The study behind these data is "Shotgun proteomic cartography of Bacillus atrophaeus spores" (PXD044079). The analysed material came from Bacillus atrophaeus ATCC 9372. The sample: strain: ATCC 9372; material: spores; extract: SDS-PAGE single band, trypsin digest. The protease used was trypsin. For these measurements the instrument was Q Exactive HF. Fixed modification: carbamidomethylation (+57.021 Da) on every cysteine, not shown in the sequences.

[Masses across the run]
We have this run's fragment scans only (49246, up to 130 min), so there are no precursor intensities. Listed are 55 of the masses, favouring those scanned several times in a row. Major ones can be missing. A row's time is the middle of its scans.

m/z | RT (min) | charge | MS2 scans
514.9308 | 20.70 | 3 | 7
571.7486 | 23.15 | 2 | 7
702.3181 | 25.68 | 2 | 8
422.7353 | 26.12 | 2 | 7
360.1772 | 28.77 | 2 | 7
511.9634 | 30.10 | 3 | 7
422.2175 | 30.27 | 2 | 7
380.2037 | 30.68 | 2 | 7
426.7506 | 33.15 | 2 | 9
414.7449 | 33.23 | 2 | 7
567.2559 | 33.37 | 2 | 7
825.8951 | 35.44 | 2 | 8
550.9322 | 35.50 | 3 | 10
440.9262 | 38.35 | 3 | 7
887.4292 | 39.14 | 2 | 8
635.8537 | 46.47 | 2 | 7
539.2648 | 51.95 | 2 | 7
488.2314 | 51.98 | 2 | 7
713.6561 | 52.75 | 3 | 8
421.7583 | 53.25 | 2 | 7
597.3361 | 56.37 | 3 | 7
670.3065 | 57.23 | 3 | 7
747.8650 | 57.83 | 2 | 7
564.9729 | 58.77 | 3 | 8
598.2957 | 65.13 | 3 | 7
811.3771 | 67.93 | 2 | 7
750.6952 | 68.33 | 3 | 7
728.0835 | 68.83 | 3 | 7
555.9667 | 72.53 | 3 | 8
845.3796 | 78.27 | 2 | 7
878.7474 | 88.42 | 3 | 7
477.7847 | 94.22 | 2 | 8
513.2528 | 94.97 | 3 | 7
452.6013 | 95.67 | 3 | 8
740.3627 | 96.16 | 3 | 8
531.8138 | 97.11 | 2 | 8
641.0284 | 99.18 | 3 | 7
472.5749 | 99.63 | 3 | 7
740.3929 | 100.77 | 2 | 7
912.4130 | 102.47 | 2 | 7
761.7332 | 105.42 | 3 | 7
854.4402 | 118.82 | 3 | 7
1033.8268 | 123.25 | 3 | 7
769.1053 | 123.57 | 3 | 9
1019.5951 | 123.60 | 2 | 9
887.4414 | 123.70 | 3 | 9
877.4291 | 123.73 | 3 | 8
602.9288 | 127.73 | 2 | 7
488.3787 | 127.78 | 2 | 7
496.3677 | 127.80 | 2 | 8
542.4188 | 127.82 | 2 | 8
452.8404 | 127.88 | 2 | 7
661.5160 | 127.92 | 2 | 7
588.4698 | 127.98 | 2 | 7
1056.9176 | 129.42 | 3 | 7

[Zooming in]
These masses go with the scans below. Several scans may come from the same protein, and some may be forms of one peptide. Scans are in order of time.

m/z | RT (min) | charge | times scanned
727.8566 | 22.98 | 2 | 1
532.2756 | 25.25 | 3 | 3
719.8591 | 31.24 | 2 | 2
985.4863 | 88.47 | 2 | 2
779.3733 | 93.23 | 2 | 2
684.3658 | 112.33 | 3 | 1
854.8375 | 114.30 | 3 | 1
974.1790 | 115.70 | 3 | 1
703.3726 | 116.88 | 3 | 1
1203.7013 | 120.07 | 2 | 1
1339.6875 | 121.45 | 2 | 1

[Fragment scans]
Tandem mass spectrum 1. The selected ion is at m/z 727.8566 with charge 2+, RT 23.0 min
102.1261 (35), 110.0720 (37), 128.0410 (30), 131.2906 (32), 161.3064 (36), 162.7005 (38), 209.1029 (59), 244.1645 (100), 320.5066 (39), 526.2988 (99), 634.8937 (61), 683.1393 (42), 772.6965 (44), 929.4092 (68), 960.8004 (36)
Proposed peptide: HAM(ox)GTSTNIPANPK
Confidence: tentative, 60%
Peak labels: y2 = 244.1645, y5 = 526.2988, b2 = 209.1029, b9 = 929.4092, immonium H = 110.0720

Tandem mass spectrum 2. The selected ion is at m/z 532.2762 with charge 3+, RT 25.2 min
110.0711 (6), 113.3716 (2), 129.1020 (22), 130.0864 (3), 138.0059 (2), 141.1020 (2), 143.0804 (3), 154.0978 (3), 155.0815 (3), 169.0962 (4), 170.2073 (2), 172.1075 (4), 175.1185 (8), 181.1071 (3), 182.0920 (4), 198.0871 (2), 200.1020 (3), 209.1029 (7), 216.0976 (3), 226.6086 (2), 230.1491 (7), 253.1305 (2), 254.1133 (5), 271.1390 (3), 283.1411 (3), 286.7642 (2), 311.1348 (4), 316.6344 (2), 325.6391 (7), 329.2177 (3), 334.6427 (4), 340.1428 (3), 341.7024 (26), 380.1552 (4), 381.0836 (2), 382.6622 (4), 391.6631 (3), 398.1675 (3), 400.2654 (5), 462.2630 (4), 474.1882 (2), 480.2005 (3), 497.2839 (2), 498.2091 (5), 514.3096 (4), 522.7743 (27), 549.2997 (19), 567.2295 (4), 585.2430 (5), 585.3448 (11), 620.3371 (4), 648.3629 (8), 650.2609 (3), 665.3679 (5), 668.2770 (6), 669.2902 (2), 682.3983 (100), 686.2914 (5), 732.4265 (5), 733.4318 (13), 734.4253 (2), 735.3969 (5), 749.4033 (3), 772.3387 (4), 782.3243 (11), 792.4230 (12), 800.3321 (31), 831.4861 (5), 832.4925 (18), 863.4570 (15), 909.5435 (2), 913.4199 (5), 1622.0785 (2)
Proposed peptide: HAMGTSTNIPANPKR
Confidence: confident, 99%
Peak labels: y1 = 175.1185, y3 = 400.2654, y4 = 514.3096, y5 = 585.3448, y6 = 682.3983, y6 2+ = 341.7024, y10 2+ = 549.2997, b2 = 209.1029, b3 = 340.1428, b5 = 498.2091, b6 = 585.2430, b7 = 686.2914, b8 = 800.3321, b9 = 913.4199, y4-NH3 = 497.2839, y6-NH3 = 665.3679, b5-H2O = 480.2005, b6-H2O = 567.2295, b7-H2O = 668.2770, b7-H2O 2+ = 334.6427, b8-H2O = 782.3243, b8-H2O 2+ = 391.6631, a2 = 181.1071, a8 = 772.3387, int PA-CO = 141.1020, int PA = 169.0962, int TN-H2O = 198.0871, int TN = 216.0976, int PAN = 283.1411, immonium H = 110.0711

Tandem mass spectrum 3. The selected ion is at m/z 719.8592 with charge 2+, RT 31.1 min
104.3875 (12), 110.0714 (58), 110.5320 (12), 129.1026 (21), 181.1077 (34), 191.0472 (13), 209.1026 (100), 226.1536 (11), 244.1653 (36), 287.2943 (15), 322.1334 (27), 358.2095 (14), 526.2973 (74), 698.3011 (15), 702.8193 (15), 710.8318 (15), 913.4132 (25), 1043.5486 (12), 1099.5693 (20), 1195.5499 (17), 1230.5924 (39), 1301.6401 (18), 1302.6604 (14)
Compared with scan 2, the neutral mass is about 156.10 Da lighter. The peaks in common include scan 2's b2 and b9. Shifted by that mass: that scan's y3 to 244.1653 (y2 here), y4 to 358.2095 (y3 here), y6 to 526.2973 (y5 here).
Proposed peptide: HAMGTSTNIPANPK
Confidence: fairly confident, 90%
Peak labels: y2 = 244.1653, y3 = 358.2095, y5 = 526.2973, y11 = 1099.5693, y12 = 1230.5924, y13 = 1301.6401, b2 = 209.1026, b9 = 913.4132, b12 = 1195.5499, y1-H2O = 129.1026, y2-H2O = 226.1536, b3-H2O = 322.1334, a2 = 181.1077, immonium H = 110.0714

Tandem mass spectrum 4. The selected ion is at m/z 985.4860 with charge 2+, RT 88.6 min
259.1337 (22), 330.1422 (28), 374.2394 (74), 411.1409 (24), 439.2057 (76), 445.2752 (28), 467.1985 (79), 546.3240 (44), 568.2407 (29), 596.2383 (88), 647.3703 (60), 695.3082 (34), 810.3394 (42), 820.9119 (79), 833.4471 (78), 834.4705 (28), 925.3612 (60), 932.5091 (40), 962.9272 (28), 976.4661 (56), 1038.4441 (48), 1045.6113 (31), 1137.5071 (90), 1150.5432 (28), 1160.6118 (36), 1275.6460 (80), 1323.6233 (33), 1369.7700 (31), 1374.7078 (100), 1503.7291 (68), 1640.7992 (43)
Proposed peptide: SGNAHEVDDIVWTTAGGIK
Confidence: confident, 99%
Peak labels: y4 = 374.2394, y5 = 445.2752, y6 = 546.3240, y7 = 647.3703, y8 = 833.4471, y9 = 932.5091, y10 = 1045.6113, y11 = 1160.6118, y12 = 1275.6460, y13 = 1374.7078, y15 = 1640.7992, y15 2+ = 820.9119, b4 = 330.1422, b5 = 467.1985, b6 = 596.2383, b7 = 695.3082, b8 = 810.3394, b9 = 925.3612, b10 = 1038.4441, b11 = 1137.5071, a5 = 439.2057, p-H2O 2+ = 976.4661

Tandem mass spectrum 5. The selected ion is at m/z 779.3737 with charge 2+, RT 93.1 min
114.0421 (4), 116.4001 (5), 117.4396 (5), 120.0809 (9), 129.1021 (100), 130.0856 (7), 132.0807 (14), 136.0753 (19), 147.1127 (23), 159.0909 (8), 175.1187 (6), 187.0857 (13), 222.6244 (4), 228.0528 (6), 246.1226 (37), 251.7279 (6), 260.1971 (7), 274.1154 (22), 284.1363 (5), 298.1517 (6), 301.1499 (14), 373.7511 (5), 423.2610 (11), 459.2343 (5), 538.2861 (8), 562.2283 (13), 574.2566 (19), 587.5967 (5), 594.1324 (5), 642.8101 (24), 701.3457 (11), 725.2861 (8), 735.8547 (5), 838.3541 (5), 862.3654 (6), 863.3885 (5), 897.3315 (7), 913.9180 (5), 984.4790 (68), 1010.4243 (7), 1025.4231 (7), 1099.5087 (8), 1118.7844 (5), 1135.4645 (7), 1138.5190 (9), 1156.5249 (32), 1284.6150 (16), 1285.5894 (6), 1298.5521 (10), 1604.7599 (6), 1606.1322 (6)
Proposed peptide: SWKGDPWYDYIK
Confidence: confident, 99%
Peak labels: y1 = 147.1127, y2 = 260.1971, y3 = 423.2610, y4 = 538.2861, y5 = 701.3457, y7 = 984.4790, y8 = 1099.5087, y9 = 1156.5249, y10 = 1284.6150, y10 2+ = 642.8101, y11 2+ = 735.8547, b2 = 274.1154, b4 = 459.2343, b5 = 574.2566, b9 = 1135.4645, b10 = 1298.5521, y1-H2O = 129.1021, y1-NH3 = 130.0856, y9-H2O = 1138.5190, a2 = 246.1226, int PW = 284.1363, int KGD = 301.1499, int DPWY = 562.2283, int PWYDY = 725.2861, immonium Y = 136.0753, immonium W = 159.0909

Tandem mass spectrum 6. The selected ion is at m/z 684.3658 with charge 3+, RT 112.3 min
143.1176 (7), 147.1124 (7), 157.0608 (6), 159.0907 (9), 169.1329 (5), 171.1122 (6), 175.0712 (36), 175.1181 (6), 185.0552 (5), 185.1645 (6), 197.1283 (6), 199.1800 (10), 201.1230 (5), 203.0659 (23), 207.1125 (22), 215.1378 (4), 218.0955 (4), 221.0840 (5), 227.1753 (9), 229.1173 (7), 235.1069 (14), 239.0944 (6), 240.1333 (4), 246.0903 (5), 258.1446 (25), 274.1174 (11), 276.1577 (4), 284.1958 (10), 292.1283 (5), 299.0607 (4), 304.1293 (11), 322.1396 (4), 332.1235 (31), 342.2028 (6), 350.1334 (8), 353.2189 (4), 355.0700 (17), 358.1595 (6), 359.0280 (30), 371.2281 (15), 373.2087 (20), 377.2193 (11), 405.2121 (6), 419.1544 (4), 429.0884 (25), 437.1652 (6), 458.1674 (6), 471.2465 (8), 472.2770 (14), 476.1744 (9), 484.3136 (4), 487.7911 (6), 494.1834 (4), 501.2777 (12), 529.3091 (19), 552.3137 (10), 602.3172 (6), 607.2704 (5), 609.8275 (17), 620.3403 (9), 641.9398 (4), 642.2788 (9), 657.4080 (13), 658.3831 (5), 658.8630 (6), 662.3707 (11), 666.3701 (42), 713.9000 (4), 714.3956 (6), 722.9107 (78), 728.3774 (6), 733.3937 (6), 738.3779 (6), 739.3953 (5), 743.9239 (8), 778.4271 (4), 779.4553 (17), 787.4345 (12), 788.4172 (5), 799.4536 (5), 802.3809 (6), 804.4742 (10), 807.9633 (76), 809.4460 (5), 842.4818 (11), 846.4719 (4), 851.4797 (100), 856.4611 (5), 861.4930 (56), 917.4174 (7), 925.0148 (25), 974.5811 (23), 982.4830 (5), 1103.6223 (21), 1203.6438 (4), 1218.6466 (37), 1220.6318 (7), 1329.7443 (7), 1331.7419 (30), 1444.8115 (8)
Proposed peptide: DSFSGIILDELGFKRPEK
Confidence: confident, 99%
Peak labels: y1 = 147.1124, y2 = 276.1577, y3 = 373.2087, y4 = 529.3091, y5 = 657.4080, y6 = 804.4742, y7 = 861.4930, y8 = 974.5811, y8 2+ = 487.7911, y9 = 1103.6223, y9 2+ = 552.3137, y10 = 1218.6466, y10 2+ = 609.8275, y11 = 1331.7419, y11 2+ = 666.3701, y12 = 1444.8115, y12 2+ = 722.9107, y13 2+ = 779.4553, y14 2+ = 807.9633, y15 2+ = 851.4797, y16 2+ = 925.0148, b2 = 203.0659, b3 = 350.1334, b4 = 437.1652, b5 = 494.1834, b6 = 607.2704, y2-H2O = 258.1446, y6-NH3 = 787.4345, y12-H2O 2+ = 713.9000, y12-NH3 2+ = 714.3956, y14-NH3 2+ = 799.4536, y15-H2O 2+ = 842.4818, b2-H2O = 185.0552, b3-H2O = 332.1235, b4-H2O = 419.1544, b5-H2O = 476.1744, a2 = 175.0712, a3 = 322.1396, int GI-CO = 143.1176, int GI = 171.1122, int II-CO = 199.1800, int LD-CO = 201.1230, int SF-CO = 207.1125, int II = 227.1753, int LD = 229.1173, int SF = 235.1069, int FSG-H2O = 274.1174, int GII = 284.1958, int FSG = 292.1283, int ILD = 342.2028, int LDE = 358.1595, int SGII = 371.2281, int FSGI = 405.2121, int ILDE = 471.2465

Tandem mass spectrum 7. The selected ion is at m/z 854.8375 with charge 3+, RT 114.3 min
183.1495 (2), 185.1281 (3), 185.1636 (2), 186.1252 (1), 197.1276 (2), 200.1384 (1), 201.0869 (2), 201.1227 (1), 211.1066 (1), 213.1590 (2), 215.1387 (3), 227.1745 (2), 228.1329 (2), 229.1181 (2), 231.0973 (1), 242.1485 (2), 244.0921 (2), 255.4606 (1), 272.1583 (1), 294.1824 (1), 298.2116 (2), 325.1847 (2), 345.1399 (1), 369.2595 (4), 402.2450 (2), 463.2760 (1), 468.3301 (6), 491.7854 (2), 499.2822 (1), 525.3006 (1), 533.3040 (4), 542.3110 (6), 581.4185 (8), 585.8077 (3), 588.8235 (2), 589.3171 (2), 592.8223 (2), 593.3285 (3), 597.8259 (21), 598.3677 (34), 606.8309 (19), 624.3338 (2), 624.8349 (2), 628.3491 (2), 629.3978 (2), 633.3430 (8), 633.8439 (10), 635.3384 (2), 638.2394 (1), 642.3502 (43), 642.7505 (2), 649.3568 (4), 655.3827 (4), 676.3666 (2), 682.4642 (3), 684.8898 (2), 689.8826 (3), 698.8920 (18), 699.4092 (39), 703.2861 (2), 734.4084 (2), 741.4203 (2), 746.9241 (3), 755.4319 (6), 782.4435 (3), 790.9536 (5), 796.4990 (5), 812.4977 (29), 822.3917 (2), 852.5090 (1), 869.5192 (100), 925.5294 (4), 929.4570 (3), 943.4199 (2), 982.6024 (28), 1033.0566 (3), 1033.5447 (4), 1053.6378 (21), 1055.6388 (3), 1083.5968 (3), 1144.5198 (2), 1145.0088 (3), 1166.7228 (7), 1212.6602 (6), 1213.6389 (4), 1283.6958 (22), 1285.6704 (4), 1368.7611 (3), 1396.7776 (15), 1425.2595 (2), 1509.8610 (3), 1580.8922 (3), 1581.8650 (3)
Proposed peptide: RIVVLTNEGTEALLALGITPVGAVR
Confidence: confident, 99%
Peak labels: y4 = 402.2450, y6 = 598.3677, y7 = 699.4092, y8 = 812.4977, y9 = 869.5192, y10 = 982.6024, y11 = 1053.6378, y12 = 1166.7228, b3 = 369.2595, b4 = 468.3301, b5 = 581.4185, b6 = 682.4642, b7 = 796.4990, b8 2+ = 463.2760, b9 2+ = 491.7854, b10 2+ = 542.3110, b11 = 1212.6602, b11 2+ = 606.8309, b12 = 1283.6958, b12 2+ = 642.3502, b13 = 1396.7776, b13 2+ = 698.8920, b14 = 1509.8610, b14 2+ = 755.4319, b15 = 1580.8922, b15 2+ = 790.9536, b10-H2O 2+ = 533.3040, b11-H2O 2+ = 597.8259, b12-H2O 2+ = 633.3430, b12-NH3 2+ = 633.8439, b13-H2O 2+ = 689.8826, b14-NH3 2+ = 746.9241, b15-NH3 2+ = 782.4435, int AL = 185.1281, int IV-CO = 185.1636, int PV = 197.1276, int EA = 201.0869, int IV = 213.1590, int LT = 215.1387, int LL = 227.1745, int VGA = 228.1329, int TE = 231.0973, int ALG = 242.1485, int NE = 244.0921, int GIT = 272.1583, int ALL = 298.2116, int PVGA = 325.1847, int TNE = 345.1399

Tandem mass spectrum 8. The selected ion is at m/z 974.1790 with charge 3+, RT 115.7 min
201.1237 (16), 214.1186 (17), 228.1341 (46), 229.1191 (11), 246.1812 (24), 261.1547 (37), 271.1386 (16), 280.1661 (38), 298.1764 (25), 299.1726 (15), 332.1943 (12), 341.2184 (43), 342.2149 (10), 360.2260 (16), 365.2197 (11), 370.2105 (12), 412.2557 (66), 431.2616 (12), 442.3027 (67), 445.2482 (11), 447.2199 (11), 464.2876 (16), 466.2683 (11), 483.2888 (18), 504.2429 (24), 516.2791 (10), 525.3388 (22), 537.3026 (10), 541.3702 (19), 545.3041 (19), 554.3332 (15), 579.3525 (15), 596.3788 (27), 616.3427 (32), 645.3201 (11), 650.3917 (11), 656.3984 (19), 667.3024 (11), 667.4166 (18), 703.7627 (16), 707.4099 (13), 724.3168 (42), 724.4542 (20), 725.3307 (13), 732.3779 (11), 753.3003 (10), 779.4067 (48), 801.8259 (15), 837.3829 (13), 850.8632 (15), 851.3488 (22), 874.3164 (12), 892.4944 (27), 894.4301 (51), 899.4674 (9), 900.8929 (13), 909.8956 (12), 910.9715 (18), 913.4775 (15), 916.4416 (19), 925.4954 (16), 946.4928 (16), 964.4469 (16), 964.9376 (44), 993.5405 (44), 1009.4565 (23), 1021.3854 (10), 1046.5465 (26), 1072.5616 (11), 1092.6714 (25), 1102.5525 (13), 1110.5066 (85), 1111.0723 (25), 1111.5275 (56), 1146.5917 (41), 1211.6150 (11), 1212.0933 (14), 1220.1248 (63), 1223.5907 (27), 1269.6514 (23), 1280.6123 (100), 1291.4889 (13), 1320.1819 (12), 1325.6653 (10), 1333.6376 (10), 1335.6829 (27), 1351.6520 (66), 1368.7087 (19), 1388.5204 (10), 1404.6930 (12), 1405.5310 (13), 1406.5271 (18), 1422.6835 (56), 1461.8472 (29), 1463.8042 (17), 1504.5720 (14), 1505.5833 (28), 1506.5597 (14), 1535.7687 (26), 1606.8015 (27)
Proposed peptide: IAPTVFAESLAGNWKDNLTLYANAVNK
Confidence: confident, 99%
Peak labels: y2 = 261.1547, y3 = 360.2260, y4 = 431.2616, y5 = 545.3041, y6 = 616.3427, y7 = 779.4067, y8 = 892.4944, y9 = 993.5405, y12 = 1335.6829, y13 = 1463.8042, y16 2+ = 910.9715, y17 2+ = 946.4928, y19 2+ = 1046.5465, y20 2+ = 1111.0723, y21 2+ = 1146.5917, y22 2+ = 1220.1248, y23 2+ = 1269.6514, y24 2+ = 1320.1819, y25 2+ = 1368.7087, y3-H2O = 342.2149, y20-NH3 2+ = 1102.5525, y22-NH3 2+ = 1211.6150, b4-H2O = 365.2197, b5-H2O = 464.2876, int PTV-H2O = 280.1661, int PTV = 298.1764, int PTVF = 445.2482

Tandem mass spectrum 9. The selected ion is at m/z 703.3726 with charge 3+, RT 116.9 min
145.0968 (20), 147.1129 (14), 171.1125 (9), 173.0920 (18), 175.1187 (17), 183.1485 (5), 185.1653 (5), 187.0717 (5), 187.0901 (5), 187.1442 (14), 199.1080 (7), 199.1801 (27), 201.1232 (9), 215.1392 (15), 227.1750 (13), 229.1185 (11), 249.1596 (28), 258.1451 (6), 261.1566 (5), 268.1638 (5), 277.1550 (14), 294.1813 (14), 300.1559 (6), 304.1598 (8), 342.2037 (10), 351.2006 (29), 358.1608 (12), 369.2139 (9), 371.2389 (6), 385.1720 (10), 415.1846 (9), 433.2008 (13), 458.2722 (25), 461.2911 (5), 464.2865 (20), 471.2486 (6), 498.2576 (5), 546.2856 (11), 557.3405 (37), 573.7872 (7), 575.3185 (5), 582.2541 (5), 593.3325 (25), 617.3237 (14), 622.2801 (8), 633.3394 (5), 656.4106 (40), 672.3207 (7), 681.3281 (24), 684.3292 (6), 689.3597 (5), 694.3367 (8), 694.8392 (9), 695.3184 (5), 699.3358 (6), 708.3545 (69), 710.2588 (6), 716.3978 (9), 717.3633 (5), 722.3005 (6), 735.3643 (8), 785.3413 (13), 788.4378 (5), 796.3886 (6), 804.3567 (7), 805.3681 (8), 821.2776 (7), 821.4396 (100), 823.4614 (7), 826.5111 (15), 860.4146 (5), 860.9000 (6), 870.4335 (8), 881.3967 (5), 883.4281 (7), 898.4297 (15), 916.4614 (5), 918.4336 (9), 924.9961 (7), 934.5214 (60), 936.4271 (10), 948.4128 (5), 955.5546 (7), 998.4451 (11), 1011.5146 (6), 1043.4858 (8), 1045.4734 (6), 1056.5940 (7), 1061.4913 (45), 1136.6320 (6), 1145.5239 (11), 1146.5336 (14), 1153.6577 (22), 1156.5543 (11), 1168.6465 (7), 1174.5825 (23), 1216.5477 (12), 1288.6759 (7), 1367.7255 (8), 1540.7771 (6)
Proposed peptide: IYYKDSFSGIILDELGFK
Confidence: confident, 99%
Peak labels: y1 = 147.1129, y2 = 294.1813, y3 = 351.2006, y4 = 464.2865, y5 = 593.3325, y6 = 708.3545, y7 = 821.4396, y8 = 934.5214, y14 = 1540.7771, b2 = 277.1550, b9 = 1061.4913, b10 = 1174.5825, y5-H2O = 575.3185, b9-H2O = 1043.4858, b10-H2O = 1156.5543, a2 = 249.1596, int SGI = 258.1451, int ELG = 300.1559, int ILD = 342.2037, int LDE = 358.1608, int DELG = 415.1846

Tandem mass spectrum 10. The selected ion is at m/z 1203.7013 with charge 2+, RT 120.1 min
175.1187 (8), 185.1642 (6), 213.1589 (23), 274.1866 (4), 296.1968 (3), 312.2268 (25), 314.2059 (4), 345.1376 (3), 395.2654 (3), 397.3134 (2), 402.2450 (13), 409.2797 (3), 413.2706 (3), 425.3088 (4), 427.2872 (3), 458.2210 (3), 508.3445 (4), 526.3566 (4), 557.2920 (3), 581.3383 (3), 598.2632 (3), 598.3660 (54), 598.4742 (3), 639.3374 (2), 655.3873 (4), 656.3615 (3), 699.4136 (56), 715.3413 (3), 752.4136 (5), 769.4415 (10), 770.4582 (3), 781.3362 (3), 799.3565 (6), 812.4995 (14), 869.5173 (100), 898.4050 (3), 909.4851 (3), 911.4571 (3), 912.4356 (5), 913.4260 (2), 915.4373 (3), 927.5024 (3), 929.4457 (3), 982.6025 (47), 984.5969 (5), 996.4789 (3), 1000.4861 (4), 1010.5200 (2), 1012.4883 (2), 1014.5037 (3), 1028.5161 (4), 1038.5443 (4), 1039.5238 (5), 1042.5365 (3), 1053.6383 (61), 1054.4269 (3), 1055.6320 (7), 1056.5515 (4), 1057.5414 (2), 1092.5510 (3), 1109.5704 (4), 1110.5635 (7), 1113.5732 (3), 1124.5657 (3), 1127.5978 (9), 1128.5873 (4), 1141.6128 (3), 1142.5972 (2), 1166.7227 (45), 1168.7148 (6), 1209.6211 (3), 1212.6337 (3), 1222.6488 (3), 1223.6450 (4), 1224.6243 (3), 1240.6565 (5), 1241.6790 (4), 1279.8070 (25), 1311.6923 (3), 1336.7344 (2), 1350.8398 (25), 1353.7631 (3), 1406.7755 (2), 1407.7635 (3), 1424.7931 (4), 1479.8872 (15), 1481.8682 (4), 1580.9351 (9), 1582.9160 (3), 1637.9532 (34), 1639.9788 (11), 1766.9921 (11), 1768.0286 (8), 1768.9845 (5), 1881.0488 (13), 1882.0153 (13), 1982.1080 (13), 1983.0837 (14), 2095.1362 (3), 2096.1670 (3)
Against scan 7, the neutral mass is about 156.10 Da lighter. The peaks in common include scan 7's y4, y6, y7, y8, y9, y10, y11 and y12. Moved by the same mass: that scan's b3 to 213.1589 (b2 here), b4 to 312.2268 (b3 here), b5 to 425.3088 (b4 here), b6 to 526.3566 (b5 here), b11 to 1056.5515 (b10 here).
Proposed peptide: IVVLTNEGTEALLALGITPVGAVR
Confidence: confident, 99%
Peak labels: y1 = 175.1187, y2 = 274.1866, y4 = 402.2450, y6 = 598.3660, y7 = 699.4136, y8 = 812.4995, y9 = 869.5173, y10 = 982.6025, y11 = 1053.6383, y12 = 1166.7227, y13 = 1279.8070, y14 = 1350.8398, y15 = 1479.8872, y16 = 1580.9351, y17 = 1637.9532, y18 = 1766.9921, y19 = 1881.0488, b2 = 213.1589, b3 = 312.2268, b4 = 425.3088, b5 = 526.3566, b7 = 769.4415, b9 = 927.5024, b10 = 1056.5515, b11 = 1127.5978, b13 = 1353.7631, b14 = 1424.7931, y6-NH3 = 581.3383, b5-H2O = 508.3445, b7-NH3 = 752.4136, b10-H2O = 1038.5443, b10-NH3 = 1039.5238, b11-H2O = 1109.5704, b11-NH3 = 1110.5635, b12-NH3 = 1223.6450, b13-NH3 = 1336.7344, b14-H2O = 1406.7755, b14-NH3 = 1407.7635, a2 = 185.1642, a4 = 397.3134, int VLT-H2O = 296.1968, int VLT = 314.2059, int TNE = 345.1376, int LTNE = 458.2210

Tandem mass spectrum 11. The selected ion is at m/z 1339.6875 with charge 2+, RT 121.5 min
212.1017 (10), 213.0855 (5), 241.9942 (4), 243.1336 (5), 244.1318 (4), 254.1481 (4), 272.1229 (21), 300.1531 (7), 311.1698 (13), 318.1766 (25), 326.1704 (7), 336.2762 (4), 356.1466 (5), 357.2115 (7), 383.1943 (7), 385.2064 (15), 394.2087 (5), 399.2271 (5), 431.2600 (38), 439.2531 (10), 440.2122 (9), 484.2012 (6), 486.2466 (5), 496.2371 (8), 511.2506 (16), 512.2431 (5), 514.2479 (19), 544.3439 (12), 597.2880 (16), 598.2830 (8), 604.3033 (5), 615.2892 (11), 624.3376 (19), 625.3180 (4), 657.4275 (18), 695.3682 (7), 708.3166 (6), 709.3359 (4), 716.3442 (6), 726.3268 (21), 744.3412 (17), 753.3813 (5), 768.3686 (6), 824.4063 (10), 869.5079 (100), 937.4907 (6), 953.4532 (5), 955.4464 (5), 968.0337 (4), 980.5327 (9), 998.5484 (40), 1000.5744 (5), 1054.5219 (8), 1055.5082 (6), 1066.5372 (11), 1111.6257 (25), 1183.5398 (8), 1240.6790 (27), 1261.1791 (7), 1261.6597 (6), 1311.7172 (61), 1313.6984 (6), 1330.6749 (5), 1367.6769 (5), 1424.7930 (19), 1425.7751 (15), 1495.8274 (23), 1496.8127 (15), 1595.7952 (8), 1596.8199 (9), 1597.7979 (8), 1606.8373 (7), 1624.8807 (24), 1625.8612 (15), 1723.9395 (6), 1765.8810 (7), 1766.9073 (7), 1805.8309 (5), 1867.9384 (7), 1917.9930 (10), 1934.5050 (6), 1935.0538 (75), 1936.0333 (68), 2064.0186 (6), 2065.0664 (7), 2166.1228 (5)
Proposed peptide: DVGLETEPNVEAIAELEPDLIIGNK
Confidence: confident, 99%
Peak labels: y3 = 318.1766, y4 = 431.2600, y5 = 544.3439, y6 = 657.4275, y8 = 869.5079, y9 = 998.5484, y10 = 1111.6257, y11 = 1240.6790, y12 = 1311.7172, y13 = 1424.7930, y14 = 1495.8274, y15 = 1624.8807, y16 = 1723.9395, y18 = 1935.0538, y18 2+ = 968.0337, b3 = 272.1229, b4 = 385.2064, b5 = 514.2479, b6 = 615.2892, b7 = 744.3412, b9 = 955.4464, b10 = 1054.5219, b11 = 1183.5398, b13 = 1367.6769, y9-H2O = 980.5327, y15-H2O = 1606.8373, y18-NH3 = 1917.9930, b5-H2O = 496.2371, b6-H2O = 597.2880, b7-H2O = 726.3268, a3 = 244.1318, a4 = 357.2115, a7 = 716.3442, p-H2O 2+ = 1330.6749, int PN = 212.1017, int PD = 213.0855, int LE = 243.1336, int GLE = 300.1531, int PNV = 311.1698, int PDL = 326.1704, int PDLI = 439.2531, int EPNV = 440.2122, int PNVEA = 511.2506, int PNVEAI = 624.3376

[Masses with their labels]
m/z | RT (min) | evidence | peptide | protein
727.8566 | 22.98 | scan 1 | HAM(ox)GTSTNIPANPK (uncertain) | Iron(III) dicitrate transporter binding lipoprotein (A0ABN3Z772), if the peptide is right
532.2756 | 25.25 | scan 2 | HAMGTSTNIPANPKR | Iron(III) dicitrate transporter binding lipoprotein (A0ABN3Z772)
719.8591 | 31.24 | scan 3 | HAMGTSTNIPANPK | Iron(III) dicitrate transporter binding lipoprotein (A0ABN3Z772)
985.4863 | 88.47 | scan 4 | SGNAHEVDDIVWTTAGGIK | Iron(III) dicitrate transporter binding lipoprotein (A0ABN3Z772)
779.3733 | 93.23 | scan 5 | SWKGDPWYDYIK | Iron(III) dicitrate transporter binding lipoprotein (A0ABN3Z772)
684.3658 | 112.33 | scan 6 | DSFSGIILDELGFKRPEK | Iron(III) dicitrate transporter binding lipoprotein (A0ABN3Z772)
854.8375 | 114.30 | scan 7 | RIVVLTNEGTEALLALGITPVGAVR | Iron(III) dicitrate transporter binding lipoprotein (A0ABN3Z772)
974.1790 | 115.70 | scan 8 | IAPTVFAESLAGNWKDNLTLYANAVNK | Iron(III) dicitrate transporter binding lipoprotein (A0ABN3Z772)
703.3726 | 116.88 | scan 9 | IYYKDSFSGIILDELGFK | Iron(III) dicitrate transporter binding lipoprotein (A0ABN3Z772)
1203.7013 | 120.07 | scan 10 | IVVLTNEGTEALLALGITPVGAVR | Iron(III) dicitrate transporter binding lipoprotein (A0ABN3Z772)
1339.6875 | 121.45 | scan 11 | DVGLETEPNVEAIAELEPDLIIGNK | Iron(III) dicitrate transporter binding lipoprotein (A0ABN3Z772)

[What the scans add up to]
- Scans 2, 3, 4, 5, 6, 7, 8, 9, 10 and 11: 10 peptides of Iron(III) dicitrate transporter binding lipoprotein (BATR1942_01785, A0ABN3Z772). These scans cover residues 42-92, 100-124, 137-163, 205-226 and 290-308 of its 325 residues. Scan 1 may belong here too.